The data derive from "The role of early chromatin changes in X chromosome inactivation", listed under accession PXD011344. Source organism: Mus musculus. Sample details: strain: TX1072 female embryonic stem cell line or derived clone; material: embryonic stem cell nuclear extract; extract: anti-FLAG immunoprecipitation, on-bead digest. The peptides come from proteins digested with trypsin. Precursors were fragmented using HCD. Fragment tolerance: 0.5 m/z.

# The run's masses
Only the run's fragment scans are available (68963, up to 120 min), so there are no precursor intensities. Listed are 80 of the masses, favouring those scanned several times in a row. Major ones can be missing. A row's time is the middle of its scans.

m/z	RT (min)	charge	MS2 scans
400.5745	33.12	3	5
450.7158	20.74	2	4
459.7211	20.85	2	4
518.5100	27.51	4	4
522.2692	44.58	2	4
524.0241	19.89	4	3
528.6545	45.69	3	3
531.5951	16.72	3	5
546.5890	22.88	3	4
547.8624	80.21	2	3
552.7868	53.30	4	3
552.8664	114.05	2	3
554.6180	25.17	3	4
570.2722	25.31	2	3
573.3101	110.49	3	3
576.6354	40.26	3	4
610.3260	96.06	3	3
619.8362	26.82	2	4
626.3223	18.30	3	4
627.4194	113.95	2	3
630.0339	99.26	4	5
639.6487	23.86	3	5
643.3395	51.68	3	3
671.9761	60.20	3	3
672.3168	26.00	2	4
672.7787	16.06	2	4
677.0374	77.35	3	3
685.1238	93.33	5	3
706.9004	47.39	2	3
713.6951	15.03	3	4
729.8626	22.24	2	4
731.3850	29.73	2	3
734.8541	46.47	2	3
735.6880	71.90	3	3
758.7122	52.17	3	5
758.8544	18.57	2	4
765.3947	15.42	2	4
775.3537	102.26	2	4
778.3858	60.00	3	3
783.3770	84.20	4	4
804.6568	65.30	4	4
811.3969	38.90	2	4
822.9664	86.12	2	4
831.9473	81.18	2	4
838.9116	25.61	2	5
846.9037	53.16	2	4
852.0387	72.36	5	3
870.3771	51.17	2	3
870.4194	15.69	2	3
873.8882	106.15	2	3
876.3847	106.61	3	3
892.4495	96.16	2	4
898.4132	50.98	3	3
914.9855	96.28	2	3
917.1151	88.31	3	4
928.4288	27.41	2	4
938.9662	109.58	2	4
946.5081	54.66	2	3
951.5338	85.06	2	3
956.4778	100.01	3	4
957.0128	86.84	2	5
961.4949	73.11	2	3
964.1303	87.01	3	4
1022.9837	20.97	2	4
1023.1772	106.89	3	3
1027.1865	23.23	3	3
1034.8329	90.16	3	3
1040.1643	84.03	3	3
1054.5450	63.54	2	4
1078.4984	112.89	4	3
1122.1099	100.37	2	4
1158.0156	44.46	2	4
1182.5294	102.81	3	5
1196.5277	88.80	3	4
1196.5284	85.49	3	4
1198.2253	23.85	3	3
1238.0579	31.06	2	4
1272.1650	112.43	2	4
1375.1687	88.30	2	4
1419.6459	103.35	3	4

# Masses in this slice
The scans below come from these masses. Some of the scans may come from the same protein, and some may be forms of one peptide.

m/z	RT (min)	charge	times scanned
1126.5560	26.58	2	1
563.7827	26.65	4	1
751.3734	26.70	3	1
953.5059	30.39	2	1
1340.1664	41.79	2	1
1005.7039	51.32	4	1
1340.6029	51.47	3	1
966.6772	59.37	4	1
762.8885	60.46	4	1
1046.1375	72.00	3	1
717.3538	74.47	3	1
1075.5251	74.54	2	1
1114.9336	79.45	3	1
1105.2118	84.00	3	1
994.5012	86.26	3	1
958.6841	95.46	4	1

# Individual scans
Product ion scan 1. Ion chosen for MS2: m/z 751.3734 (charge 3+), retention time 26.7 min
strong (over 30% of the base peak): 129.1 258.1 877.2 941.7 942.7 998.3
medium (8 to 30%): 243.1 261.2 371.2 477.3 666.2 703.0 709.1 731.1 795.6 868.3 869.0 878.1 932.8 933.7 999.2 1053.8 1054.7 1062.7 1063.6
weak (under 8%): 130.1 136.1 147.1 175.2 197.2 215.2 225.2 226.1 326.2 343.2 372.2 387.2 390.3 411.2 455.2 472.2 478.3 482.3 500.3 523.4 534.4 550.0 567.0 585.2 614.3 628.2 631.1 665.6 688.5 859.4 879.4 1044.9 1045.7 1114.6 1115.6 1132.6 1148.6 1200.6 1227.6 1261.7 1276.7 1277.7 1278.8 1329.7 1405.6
Call: GAELEYESLKRQELESENK [firm]
Annotated peaks: {"b2": 129.1, "imm. Y": 136.1, "y1": 147.1, "y2-H2O": 243.1, "b3": 258.1, "y2": 261.2, "a4": 343.2, "b4": 371.2, "y3": 390.3, "y4": 477.3, "y4 isotope": 478.3, "b5-H2O": 482.3, "b5": 500.3, "y9 2+": 567.0, "y10 2+": 631.1, "b12 2+ or b18 3+": 703.0, "y17 3+": 709.1, "y12 2+": 731.1, "y13 2+": 795.6, "y14-H2O 2+": 868.3, "y14 2+": 877.2, "b8": 879.4, "y15 2+": 941.7, "y16 2+": 998.3, "b18 2+ or y17-H2O 2+": 1053.8, "y17 2+": 1062.7, "y9": 1132.6, "b11": 1276.7, "b11 isotope": 1277.7}

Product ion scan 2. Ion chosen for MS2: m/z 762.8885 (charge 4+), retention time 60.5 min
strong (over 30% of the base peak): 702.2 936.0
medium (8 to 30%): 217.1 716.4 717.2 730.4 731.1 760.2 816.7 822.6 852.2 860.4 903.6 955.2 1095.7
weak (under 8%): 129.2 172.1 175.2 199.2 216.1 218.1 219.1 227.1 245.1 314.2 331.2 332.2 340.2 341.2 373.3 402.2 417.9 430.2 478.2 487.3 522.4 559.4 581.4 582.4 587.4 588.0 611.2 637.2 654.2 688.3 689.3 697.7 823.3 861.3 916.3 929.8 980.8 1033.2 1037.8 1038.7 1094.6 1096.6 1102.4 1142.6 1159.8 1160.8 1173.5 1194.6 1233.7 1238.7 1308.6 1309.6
Call: MLPELFQDDEKAISPTSATSSGRTPLTR [firm]
Annotated peaks: {"a2": 217.1, "b2-H2O": 227.1, "b2": 245.1, "y5": 587.4, "y18 3+": 611.2, "y19 3+": 654.2, "y14 2+": 716.4, "y21 3+": 731.1, "y15 2+": 760.2, "y16 2+": 816.7, "y23 3+": 822.6, "y17 2+": 852.2, "y24 3+": 860.4, "y18 2+": 916.3, "y19 2+": 980.8, "y21 2+": 1095.7, "y22 2+": 1159.8, "y12": 1233.7}

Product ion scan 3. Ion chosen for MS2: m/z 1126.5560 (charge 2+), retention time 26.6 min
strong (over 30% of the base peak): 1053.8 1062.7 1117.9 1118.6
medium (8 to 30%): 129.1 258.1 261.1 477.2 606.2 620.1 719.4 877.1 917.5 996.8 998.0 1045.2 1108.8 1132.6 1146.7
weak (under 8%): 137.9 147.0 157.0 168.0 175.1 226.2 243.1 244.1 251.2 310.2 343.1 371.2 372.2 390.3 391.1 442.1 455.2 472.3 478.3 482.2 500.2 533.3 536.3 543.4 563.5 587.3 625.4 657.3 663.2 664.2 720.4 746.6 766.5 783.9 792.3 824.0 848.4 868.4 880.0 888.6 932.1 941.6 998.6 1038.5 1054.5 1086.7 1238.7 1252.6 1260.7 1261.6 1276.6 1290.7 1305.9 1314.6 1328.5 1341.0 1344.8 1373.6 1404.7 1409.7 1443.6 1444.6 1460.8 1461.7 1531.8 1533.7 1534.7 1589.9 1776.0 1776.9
The same neutral mass as scan 1, at another charge and at about the same time. Shared peaks include that scan's b11, y1, y2, y4, y9, y14 2+, y15 2+ and y17 2+.
Call: GAELEYESLKRQELESENK [firm]
Annotated peaks: {"b2 or y1-H2O": 129.1, "y1": 147.0, "y2-H2O": 243.1, "b3": 258.1, "y2": 261.1, "b4": 371.2, "a5": 472.3, "y4": 477.2, "y4 isotope": 478.3, "b5-H2O": 482.2, "b5": 500.2, "y5": 606.2, "y6": 719.4, "y6 isotope": 720.4, "b7": 792.3, "b14 2+": 824.0, "y7": 848.4, "y14 2+": 877.1, "y15 2+": 941.6, "b17 2+": 996.8, "b18 2+ or y17-H2O 2+": 1053.8, "y17 2+": 1062.7, "parent-H2O 2+": 1117.9, "y9": 1132.6, "y10": 1260.7, "y10 isotope": 1261.6, "b11": 1276.6, "b12": 1404.7, "y12": 1460.8, "y12 isotope": 1461.7, "b13": 1533.7, "b13 isotope": 1534.7}

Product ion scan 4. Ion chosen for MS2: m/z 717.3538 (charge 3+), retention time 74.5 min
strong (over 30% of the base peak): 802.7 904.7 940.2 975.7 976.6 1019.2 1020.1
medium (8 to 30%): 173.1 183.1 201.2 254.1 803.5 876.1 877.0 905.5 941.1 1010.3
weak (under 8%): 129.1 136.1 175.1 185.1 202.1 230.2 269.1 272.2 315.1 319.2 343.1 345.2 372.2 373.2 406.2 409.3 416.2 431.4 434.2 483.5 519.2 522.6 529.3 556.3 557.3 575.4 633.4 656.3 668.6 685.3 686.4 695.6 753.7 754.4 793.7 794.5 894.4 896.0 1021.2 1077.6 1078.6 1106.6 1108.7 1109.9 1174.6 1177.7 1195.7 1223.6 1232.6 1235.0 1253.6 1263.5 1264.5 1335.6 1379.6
Call: ISAAGFPSRWTYQEFFSR [firm]
Annotated peaks: {"imm. Y": 136.1, "a2": 173.1, "y1": 175.1, "b2-H2O": 183.1, "b2": 201.2, "b3-H2O": 254.1, "b3": 272.2, "y3": 409.3, "y4": 556.3, "y4 isotope": 557.3, "y5": 685.3, "y5 isotope": 686.4, "y12 2+": 802.7, "y13 2+": 876.1, "y14 2+": 904.7, "y15 2+": 940.2, "y16 2+": 975.7, "y17-H2O 2+": 1010.3, "y17 2+": 1019.2, "y8": 1077.6, "y8 isotope": 1078.6, "b11": 1174.6, "y9": 1263.5, "y9 isotope": 1264.5}

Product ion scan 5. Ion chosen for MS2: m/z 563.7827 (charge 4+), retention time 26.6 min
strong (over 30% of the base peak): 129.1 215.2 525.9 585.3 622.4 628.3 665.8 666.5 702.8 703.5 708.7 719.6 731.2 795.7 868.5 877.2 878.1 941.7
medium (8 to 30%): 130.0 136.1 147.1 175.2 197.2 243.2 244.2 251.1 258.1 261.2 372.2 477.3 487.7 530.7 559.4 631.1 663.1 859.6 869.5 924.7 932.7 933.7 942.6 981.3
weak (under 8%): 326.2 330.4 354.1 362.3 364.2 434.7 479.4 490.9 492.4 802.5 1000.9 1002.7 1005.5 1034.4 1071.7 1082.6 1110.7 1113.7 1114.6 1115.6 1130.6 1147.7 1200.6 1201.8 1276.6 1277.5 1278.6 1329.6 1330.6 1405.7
The same neutral mass as scan 1, at another charge and at about the same time. The peaks in common include scan 1's y2, y4, y10 2+, y12 2+, y13 2+, y14 2+, y15 2+ and y17 3+.
Call: GAELEYESLKRQELESENK [firm]
Annotated peaks: {"b2": 129.1, "imm. Y": 136.1, "y1": 147.1, "y2-H2O": 243.2, "b3": 258.1, "y2": 261.2, "b4-NH3": 354.1, "y3-H2O": 372.2, "y4": 477.3, "y12 3+ or b9-H2O 2+": 487.7, "y13 3+": 530.7, "parent-H2O 4+": 559.4, "y14 3+": 585.3, "y15 3+": 628.3, "y10 2+": 631.1, "b6": 663.1, "y16 3+": 665.8, "b12 2+ or b18 3+": 702.8, "y17 3+": 708.7, "y6": 719.6, "y12 2+": 731.2, "y13 2+": 795.7, "y14 2+": 877.2, "y15 2+": 941.7, "b11": 1276.6, "b11 isotope": 1277.5}

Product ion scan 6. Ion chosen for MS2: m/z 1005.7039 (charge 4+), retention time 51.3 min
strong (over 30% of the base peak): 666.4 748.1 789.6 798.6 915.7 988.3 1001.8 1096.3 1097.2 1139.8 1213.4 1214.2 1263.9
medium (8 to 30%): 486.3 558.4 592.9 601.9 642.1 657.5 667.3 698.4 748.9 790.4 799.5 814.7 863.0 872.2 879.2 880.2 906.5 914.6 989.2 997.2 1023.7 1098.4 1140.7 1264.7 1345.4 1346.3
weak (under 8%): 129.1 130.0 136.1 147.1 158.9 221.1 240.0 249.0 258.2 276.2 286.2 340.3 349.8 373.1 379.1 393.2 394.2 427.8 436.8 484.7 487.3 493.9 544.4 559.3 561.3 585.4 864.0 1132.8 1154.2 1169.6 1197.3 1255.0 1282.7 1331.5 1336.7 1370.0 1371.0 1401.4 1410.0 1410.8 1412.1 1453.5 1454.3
Call: RTDSTHSSNESEYTFSSEFAETEDIAPRTEEPIEK [firm]
Annotated peaks: {"imm. Y": 136.1, "y1": 147.1, "y2": 276.2, "b3": 373.1, "b7 2+": 393.2, "b8 2+": 436.8, "y4": 486.3, "y4 isotope": 487.3, "b9 2+": 493.9, "b10 2+": 558.4, "b5": 561.3, "y10 2+": 585.4, "b11 2+": 601.9, "y11 2+": 642.1, "b12 2+": 666.4, "b6": 698.4, "b13 2+": 748.1, "b21 3+ or b14 2+": 798.6, "y14 2+": 814.7, "b8": 872.2, "y15 2+": 879.2, "y16 2+": 914.6, "b16 2+": 915.7, "y17 2+": 988.3, "b18 2+": 1023.7, "y19 2+": 1096.3, "y20 2+": 1139.8, "y10": 1169.6, "y21 2+": 1213.4, "y22 2+": 1263.9, "y11": 1282.7, "b12": 1331.5, "y23 2+": 1345.4}

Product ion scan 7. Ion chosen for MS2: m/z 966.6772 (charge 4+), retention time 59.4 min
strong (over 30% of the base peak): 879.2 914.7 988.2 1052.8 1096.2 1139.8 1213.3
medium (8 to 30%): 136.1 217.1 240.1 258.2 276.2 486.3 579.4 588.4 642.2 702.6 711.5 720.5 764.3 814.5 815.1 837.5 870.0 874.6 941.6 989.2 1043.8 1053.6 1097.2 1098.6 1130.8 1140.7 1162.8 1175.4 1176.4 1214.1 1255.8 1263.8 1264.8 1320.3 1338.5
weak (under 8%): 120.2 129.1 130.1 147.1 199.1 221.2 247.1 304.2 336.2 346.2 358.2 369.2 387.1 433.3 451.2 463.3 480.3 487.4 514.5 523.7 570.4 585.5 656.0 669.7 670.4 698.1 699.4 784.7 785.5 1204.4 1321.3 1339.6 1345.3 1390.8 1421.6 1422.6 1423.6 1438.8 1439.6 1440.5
Against scan 6, this peptide measures about 156.11 Da lighter. Shared peaks include that scan's y15 2+, y16 2+, y17 2+, y19 2+, y20 2+, y21 2+, y22 2+ and y23 2+. Shifted by that mass, divided by the ion's charge: that scan's b3 to 217.1 (b2 here), b10 2+ to 480.3 (b9 2+ here), b11 2+ to 523.7 (b10 2+ here), b12 to 1175.4 (b11 here), b12 2+ to 588.4 (b11 2+ here).
Call: TDSTHSSNESEYTFSSEFAETEDIAPRTEEPIEK [firm]
Annotated peaks: {"imm. F": 120.2, "y1-H2O": 129.1, "imm. Y": 136.1, "y1": 147.1, "b2-H2O": 199.1, "b2": 217.1, "y2-H2O": 258.2, "y2": 276.2, "b3": 304.2, "b4-H2O": 387.1, "b9 2+": 480.3, "y4": 486.3, "y4 isotope": 487.4, "b10 2+": 523.7, "y10 2+": 585.5, "b11 2+": 588.4, "y11 2+": 642.2, "b13 2+": 720.5, "y14 2+": 814.5, "b15 2+": 837.5, "y15 2+": 879.2, "y16 2+": 914.7, "y17 2+": 988.2, "y18-H2O 2+": 1043.8, "y18 2+": 1052.8, "y19 2+": 1096.2, "y9": 1098.6, "y20-H2O 2+": 1130.8, "y20 2+": 1139.8, "b11": 1175.4, "b11 isotope": 1176.4, "y21 2+": 1213.3, "y22 2+": 1263.8, "b12": 1338.5, "b12 isotope": 1339.6, "y23 2+": 1345.3, "b13-H2O": 1421.6, "b13": 1439.6, "b13 isotope": 1440.5}

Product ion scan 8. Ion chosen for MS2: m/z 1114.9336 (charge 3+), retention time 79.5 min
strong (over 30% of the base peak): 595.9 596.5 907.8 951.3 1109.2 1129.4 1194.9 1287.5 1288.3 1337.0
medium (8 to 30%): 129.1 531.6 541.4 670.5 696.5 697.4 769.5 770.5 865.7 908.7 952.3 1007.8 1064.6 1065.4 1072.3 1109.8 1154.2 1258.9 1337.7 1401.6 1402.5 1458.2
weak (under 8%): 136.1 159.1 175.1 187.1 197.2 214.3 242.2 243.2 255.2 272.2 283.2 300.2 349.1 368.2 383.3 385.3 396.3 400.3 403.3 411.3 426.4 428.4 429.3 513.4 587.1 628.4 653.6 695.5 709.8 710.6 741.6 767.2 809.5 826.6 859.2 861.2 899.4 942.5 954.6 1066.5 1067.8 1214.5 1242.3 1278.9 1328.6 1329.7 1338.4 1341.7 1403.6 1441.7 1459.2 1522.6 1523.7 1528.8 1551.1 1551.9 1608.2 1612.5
Call: KIGELEVGQMENISPGQIIDEPIRPVN(+0.98)IPR [tentative] or KIGELEVGQMENISPGQIIDEPIRPVNIPR with an M+1 precursor [speculative] or KIGELEVGQMENISPGQ(+0.98)IIDEPIRPVNIPR [speculative]
Annotated peaks under the best match: {"y1": 175.1, "a2": 214.3, "b2": 242.2, "y2-NH3": 255.2, "y2": 272.2, "y5 2+": 300.2, "y3-NH3": 368.2, "y3": 385.3, "a4": 400.3, "b4-NH3": 411.3, "b4": 428.4, "a5": 513.4, "b5": 541.4, "y10 2+": 596.5, "b6": 670.5, "y6": 696.5, "y6 isotope": 697.4, "a7": 741.6, "y13 2+": 767.2, "b7": 769.5, "b7 isotope": 770.5, "b8-NH3": 809.5, "b8": 826.6, "y16 2+": 907.8, "y17 2+": 951.3, "b9": 954.6, "y19 2+": 1065.4, "y29 3+": 1072.3, "parent-H2O 3+": 1109.2, "y20 2+": 1129.4, "y21 2+": 1194.9, "b11": 1214.5, "y22 2+": 1258.9, "y23 2+": 1287.5, "b12": 1328.6, "b12 isotope": 1329.7, "y24 2+": 1337.0, "y25 2+": 1401.6, "b13": 1441.7, "y26 2+": 1458.2, "b14": 1528.8}

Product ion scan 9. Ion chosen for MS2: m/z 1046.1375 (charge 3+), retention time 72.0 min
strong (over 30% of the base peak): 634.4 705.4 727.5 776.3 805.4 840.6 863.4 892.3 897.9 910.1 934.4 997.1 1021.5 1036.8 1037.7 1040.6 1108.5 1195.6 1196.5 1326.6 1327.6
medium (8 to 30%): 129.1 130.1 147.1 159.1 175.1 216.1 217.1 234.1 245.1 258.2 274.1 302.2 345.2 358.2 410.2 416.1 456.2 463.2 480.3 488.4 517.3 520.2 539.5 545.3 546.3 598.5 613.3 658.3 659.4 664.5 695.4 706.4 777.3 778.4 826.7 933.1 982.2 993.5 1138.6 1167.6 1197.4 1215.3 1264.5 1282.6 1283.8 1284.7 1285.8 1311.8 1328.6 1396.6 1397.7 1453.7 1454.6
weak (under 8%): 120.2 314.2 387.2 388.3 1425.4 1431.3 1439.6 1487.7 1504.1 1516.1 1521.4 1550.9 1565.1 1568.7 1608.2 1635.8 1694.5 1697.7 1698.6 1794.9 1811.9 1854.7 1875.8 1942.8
Call: RGSDELFSTCVSNGPFIMSSSASAANGNDSK [firm]
Annotated peaks: {"imm. F": 120.2, "a1 or y1-H2O": 129.1, "y1": 147.1, "y3 2+": 175.1, "y2-H2O": 216.1, "y2-NH3": 217.1, "y2": 234.1, "a4": 388.3, "b4": 416.1, "y4": 463.2, "a5": 517.3, "y5": 520.2, "b5": 545.3, "b11 2+ or y13 2+": 598.5, "y6": 634.4, "b6": 658.3, "y7": 705.4, "y7 isotope": 706.4, "b14 2+": 727.5, "y8": 776.3, "y8 isotope": 777.3, "b7": 805.4, "b16-H2O 2+": 840.6, "y9": 863.4, "b8": 892.3, "y10": 934.4, "b9": 993.5, "y11": 1021.5, "y12": 1108.5, "a11": 1167.6, "y13 or b11": 1195.6, "b12-H2O": 1264.5, "b12": 1282.6, "b12 isotope": 1283.8, "y14": 1326.6, "y14 isotope": 1327.6, "b13": 1396.6, "b13 isotope": 1397.7, "y15": 1439.6, "b14": 1453.7, "b14 isotope": 1454.6, "b16": 1697.7, "b16 isotope": 1698.6, "y19": 1854.7}

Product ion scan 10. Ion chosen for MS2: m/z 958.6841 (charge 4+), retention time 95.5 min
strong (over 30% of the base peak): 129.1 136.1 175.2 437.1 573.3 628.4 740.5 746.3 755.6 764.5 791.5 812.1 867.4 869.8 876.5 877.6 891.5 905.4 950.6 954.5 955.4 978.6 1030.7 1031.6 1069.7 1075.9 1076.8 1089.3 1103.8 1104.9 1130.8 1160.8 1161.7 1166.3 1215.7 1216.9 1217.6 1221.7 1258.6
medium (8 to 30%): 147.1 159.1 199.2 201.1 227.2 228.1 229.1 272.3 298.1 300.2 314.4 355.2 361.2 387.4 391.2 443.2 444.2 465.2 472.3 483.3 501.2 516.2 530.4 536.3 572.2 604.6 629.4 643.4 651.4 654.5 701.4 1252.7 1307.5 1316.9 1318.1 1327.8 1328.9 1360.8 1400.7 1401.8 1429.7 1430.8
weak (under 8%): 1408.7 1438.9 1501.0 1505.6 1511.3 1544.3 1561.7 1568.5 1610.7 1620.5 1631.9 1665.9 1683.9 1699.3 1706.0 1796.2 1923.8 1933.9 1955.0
Call: none found

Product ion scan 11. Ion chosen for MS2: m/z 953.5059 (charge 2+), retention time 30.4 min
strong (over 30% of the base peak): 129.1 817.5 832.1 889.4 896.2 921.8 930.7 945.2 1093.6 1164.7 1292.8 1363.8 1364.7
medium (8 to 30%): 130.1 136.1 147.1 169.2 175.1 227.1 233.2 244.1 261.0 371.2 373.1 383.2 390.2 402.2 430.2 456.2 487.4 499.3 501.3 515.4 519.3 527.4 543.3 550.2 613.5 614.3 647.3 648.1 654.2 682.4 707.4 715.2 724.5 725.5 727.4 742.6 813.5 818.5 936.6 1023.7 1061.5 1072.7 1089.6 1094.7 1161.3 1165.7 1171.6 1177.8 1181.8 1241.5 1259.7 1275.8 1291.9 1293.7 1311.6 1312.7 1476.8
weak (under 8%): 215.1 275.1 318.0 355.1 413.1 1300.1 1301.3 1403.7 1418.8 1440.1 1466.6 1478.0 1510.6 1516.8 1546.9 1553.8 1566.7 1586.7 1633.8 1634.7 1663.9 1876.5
Call: DKGEIAQAYIGLKETNR [firm]
Annotated peaks: {"imm. Y": 136.1, "y1": 175.1, "b2-NH3": 227.1, "b2": 244.1, "y3-NH3": 373.1, "y3": 390.2, "a4": 402.2, "b4-NH3": 413.1, "b4": 430.2, "y4-H2O": 501.3, "a5": 515.4, "y4": 519.3, "b5": 543.3, "b6": 614.3, "y5 or y11 2+": 647.3, "y12 2+": 682.4, "b7-H2O": 724.5, "b7-NH3": 725.5, "b8": 813.5, "y7": 817.5, "y7 isotope": 818.5, "y15 2+": 832.1, "y16 2+": 896.2, "y8": 930.7, "b10": 1089.6, "y9": 1093.6, "y9 isotope": 1094.7, "y10": 1164.7, "y10 isotope": 1165.7, "b12": 1259.7, "y11": 1292.8, "y11 isotope": 1293.7, "y12": 1363.8, "y12 isotope": 1364.7, "y13": 1476.8, "y13 isotope": 1478.0, "b14": 1516.8}

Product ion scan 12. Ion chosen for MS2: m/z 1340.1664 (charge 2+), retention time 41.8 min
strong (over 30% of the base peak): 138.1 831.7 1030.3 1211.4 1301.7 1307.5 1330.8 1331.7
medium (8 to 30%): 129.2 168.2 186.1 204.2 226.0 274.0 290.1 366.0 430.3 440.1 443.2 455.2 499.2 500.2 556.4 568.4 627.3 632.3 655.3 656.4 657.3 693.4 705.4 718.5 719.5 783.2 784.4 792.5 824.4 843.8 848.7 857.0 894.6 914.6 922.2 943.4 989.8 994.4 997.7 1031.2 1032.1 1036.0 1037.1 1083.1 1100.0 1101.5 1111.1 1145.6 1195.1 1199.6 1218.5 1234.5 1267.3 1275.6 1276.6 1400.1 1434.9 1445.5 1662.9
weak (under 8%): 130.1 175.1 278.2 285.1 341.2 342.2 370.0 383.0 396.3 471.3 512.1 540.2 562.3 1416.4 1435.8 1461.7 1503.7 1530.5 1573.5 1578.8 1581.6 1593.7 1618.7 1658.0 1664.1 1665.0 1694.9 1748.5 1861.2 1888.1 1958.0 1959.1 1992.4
Call: KENALVQMADGSQAQLAMSHLNGHK with an M+1 precursor [good]
Annotated peaks: {"y1-H2O": 129.2, "y3": 341.2, "b4": 443.2, "y4": 455.2, "b5": 556.4, "y5": 568.4, "a6": 627.3, "b6": 655.3, "b6 isotope": 656.4, "y6": 705.4, "b7": 783.2, "y7": 792.5, "b8": 914.6, "y9": 994.4, "y23 2+": 1211.4, "y24 2+": 1275.6, "parent-H2O 2+": 1330.8, "y13": 1434.9, "y13 isotope": 1435.8, "y14-H2O": 1503.7, "y15": 1578.8}

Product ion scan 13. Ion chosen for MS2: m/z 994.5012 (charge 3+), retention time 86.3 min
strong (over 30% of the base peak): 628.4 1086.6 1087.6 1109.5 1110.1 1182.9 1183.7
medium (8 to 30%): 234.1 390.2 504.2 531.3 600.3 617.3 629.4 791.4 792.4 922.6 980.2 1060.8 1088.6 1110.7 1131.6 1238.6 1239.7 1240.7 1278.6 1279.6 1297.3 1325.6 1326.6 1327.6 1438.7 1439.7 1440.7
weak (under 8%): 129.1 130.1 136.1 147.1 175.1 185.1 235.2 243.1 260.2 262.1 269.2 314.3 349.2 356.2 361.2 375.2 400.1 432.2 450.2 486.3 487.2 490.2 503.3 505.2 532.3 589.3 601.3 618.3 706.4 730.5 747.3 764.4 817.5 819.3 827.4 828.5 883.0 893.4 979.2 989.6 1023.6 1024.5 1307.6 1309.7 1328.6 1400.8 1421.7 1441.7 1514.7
Call: NFQNIFPPSATLHLSN(+0.98)IPPSVSEDDLK [fair]
Annotated peaks: {"y1-H2O": 129.1, "y1": 147.1, "a2": 234.1, "y2-NH3": 243.1, "y2": 260.2, "b2": 262.1, "y3": 375.2, "b3": 390.2, "b4-H2O": 486.3, "b4-NH3": 487.2, "y4": 490.2, "b4": 504.2, "b5-NH3 or y11 2+": 600.3, "b5": 617.3, "b5 isotope": 618.3, "y6": 706.4, "b6-NH3": 747.3, "b6": 764.4, "y9": 989.6, "y20 2+": 1060.8, "y10": 1086.6, "y10 isotope": 1087.6, "y21 2+": 1109.5, "y23 2+": 1239.7, "y14": 1514.7}

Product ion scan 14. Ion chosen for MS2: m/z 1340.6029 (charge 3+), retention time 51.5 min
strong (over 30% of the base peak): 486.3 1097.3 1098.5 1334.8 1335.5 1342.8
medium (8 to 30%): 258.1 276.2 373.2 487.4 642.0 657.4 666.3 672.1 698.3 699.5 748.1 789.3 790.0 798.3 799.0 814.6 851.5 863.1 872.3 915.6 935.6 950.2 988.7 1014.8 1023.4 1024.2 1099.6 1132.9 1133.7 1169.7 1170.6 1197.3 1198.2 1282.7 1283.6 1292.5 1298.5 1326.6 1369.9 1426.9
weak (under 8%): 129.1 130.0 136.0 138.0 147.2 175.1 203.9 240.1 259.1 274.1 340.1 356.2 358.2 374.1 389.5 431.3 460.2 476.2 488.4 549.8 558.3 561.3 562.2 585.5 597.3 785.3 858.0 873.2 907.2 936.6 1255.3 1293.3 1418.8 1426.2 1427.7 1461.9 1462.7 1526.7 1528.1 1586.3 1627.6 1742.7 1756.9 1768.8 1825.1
Same neutral mass as scan 6, in a different charge state and at about the same time. Shared peaks include scan 6's y1, y2, y4, y10, y10 2+, y11, y11 2+ and y14 2+.
Call: RTDSTHSSNESEYTFSSEFAETEDIAPRTEEPIEK [firm]
Annotated peaks: {"imm. Y": 136.0, "y1": 147.2, "b2-H2O": 240.1, "b2": 258.1, "y2": 276.2, "b3-NH3": 356.2, "b3": 373.2, "b3 isotope": 374.1, "b4": 460.2, "y4": 486.3, "y4 isotope": 487.4, "y9 2+": 549.8, "b10 2+": 558.3, "b5": 561.3, "y10 2+": 585.5, "y5-H2O": 597.3, "y11 2+": 642.0, "b12 2+": 666.3, "b6": 698.3, "y12 2+": 699.5, "b13 2+": 748.1, "b7": 785.3, "b14 2+ or b21 3+": 798.3, "y14 2+": 814.6, "b8": 872.3, "b16 2+": 915.6, "b17-H2O 2+": 950.2, "b18-H2O 2+ or b18-NH3 2+": 1014.8, "b18 2+": 1023.4, "b19 2+": 1097.3, "y9": 1098.5, "y9 isotope": 1099.6, "b20 2+": 1132.9, "y10": 1169.7, "y10 isotope": 1170.6, "b21 2+": 1197.3, "y11": 1282.7, "parent-H2O 3+": 1334.8, "b24 2+": 1369.9, "b25 2+": 1426.2, "b26 2+": 1461.9, "y13": 1526.7, "b15": 1742.7, "y15": 1756.9}

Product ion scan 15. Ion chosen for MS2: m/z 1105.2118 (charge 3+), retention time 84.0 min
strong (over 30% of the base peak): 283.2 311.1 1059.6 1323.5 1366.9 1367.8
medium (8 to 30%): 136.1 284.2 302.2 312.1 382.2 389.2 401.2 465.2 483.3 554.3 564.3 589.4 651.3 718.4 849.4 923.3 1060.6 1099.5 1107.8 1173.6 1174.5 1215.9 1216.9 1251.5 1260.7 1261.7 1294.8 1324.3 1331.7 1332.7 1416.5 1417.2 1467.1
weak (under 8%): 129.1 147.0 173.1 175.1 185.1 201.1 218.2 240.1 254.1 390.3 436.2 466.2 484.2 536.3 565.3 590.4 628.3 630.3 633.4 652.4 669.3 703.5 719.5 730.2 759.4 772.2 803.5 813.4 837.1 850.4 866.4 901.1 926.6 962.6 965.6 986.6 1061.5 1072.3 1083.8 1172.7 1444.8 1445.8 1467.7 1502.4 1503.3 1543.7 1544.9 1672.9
Call: YFATVSGSASEANVEEKVLASNPIMESIGNAK [firm]
Annotated peaks: {"y1-H2O": 129.1, "imm. Y": 136.1, "y1": 147.0, "y2-NH3": 201.1, "y2": 218.2, "a2": 283.2, "b2": 311.1, "b3": 382.2, "y4": 389.2, "y4 isotope": 390.3, "b4-H2O": 465.2, "b4-H2O isotope": 466.2, "b4": 483.3, "b4 isotope": 484.2, "a5": 554.3, "b5-H2O": 564.3, "b5-H2O isotope": 565.3, "y6": 589.4, "b6-H2O": 651.3, "b6": 669.3, "y7": 718.4, "y7 isotope": 719.5, "b8": 813.4, "y8": 849.4, "y8 isotope": 850.4, "b9-H2O": 866.4, "y17 2+": 901.1, "b18-H2O 2+": 926.6, "y9": 962.6, "y18 2+": 965.6, "y10": 1059.6, "y10 isotope": 1060.6, "parent-H2O 3+": 1099.5, "y21 2+": 1107.8, "y11": 1173.6, "y11 isotope": 1174.5, "y23 2+": 1215.9, "y24 2+": 1251.5, "y12": 1260.7, "y12 isotope": 1261.7, "y25 2+": 1294.8, "y26 2+": 1323.5, "y13": 1331.7, "y13 isotope": 1332.7, "y27 2+": 1366.9, "y28 2+": 1416.5, "y14": 1444.8, "y14 isotope": 1445.8, "y29 2+": 1467.1, "y30 2+": 1502.4}

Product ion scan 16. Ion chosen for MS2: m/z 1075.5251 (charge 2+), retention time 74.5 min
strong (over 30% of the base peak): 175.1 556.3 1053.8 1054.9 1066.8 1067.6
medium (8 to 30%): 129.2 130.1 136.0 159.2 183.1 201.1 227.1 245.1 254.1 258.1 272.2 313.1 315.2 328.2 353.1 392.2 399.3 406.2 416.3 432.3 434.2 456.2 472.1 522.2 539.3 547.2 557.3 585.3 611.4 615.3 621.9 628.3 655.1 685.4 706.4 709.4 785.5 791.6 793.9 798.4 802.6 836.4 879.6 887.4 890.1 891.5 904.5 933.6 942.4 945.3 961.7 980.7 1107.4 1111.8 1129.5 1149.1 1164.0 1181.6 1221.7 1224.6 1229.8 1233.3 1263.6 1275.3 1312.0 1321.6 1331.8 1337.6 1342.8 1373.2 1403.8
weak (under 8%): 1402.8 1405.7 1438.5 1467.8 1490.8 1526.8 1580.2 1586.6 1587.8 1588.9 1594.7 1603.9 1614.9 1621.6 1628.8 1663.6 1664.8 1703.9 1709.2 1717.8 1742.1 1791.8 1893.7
The same neutral mass as scan 4, in a different charge state and at about the same time. Shared peaks include that scan's b2, b3, y1, y4, y5, y9, y12 2+ and y14 2+.
Call: ISAAGFPSRWTYQEFFSR [firm]
Annotated peaks: {"imm. Y": 136.0, "imm. W": 159.2, "y1": 175.1, "b2-H2O": 183.1, "b2": 201.1, "y2-NH3": 245.1, "b3-H2O": 254.1, "b3": 272.2, "a4": 315.2, "y3-NH3": 392.2, "y4-NH3": 539.3, "b6": 547.2, "y4": 556.3, "y5": 685.4, "y12 2+": 802.6, "b9": 887.4, "y14 2+": 904.5, "parent-H2O 2+": 1066.8, "y9": 1263.6, "b12": 1337.6, "y10-NH3": 1402.8, "y12-NH3": 1586.6, "y12-NH3 isotope": 1587.8, "b14": 1594.7, "b15": 1742.1}

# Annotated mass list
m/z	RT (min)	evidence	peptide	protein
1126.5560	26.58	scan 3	GAELEYESLKRQELESENK	Myo5a
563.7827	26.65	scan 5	GAELEYESLKRQELESENK	Myo5a
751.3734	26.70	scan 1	GAELEYESLKRQELESENK	Myo5a
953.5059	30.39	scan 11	DKGEIAQAYIGLKETNR	Myo5a
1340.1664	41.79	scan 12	KENALVQMADGSQAQLAMSHLNGHK with an M+1 precursor	Ptbp1
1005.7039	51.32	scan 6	RTDSTHSSNESEYTFSSEFAETEDIAPRTEEPIEK	Myo5a
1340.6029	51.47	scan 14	RTDSTHSSNESEYTFSSEFAETEDIAPRTEEPIEK	Myo5a
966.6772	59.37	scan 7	TDSTHSSNESEYTFSSEFAETEDIAPRTEEPIEK	Myo5a
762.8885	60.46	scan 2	MLPELFQDDEKAISPTSATSSGRTPLTR	Myo5a
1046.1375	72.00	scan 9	RGSDELFSTCVSNGPFIMSSSASAANGNDSK	Ptbp1
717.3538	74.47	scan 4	ISAAGFPSRWTYQEFFSR	Myo5a
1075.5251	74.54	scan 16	ISAAGFPSRWTYQEFFSR	Myo5a
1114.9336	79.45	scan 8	KIGELEVGQMENISPGQIIDEPIRPVN(+0.98)IPR (modification uncertain)	Myo5a
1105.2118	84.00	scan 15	YFATVSGSASEANVEEKVLASNPIMESIGNAK	Myo5a
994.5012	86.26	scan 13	NFQNIFPPSATLHLSN(+0.98)IPPSVSEDDLK (uncertain)	Ptbp1, if the peptide is right
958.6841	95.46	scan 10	unassigned	-

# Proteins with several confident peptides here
- Scans 1, 2, 3, 4, 5, 6, 7, 8, 11, 14, 15 and 16: 8 peptides of Unconventional myosin-Va (Myo5a, Q99104). These scans cover residues 179-210, 587-614, 692-709, 1112-1146, 1198-1216, 1304-1320 and 1437-1466 of its 1853 residues.
- Scans 9 and 12: 2 peptides of Polypyrimidine tract-binding protein 1 (Ptbp1, P17225). These scans cover residues 14-44 and 398-422 of its 555 residues. Scan 13 may belong here too.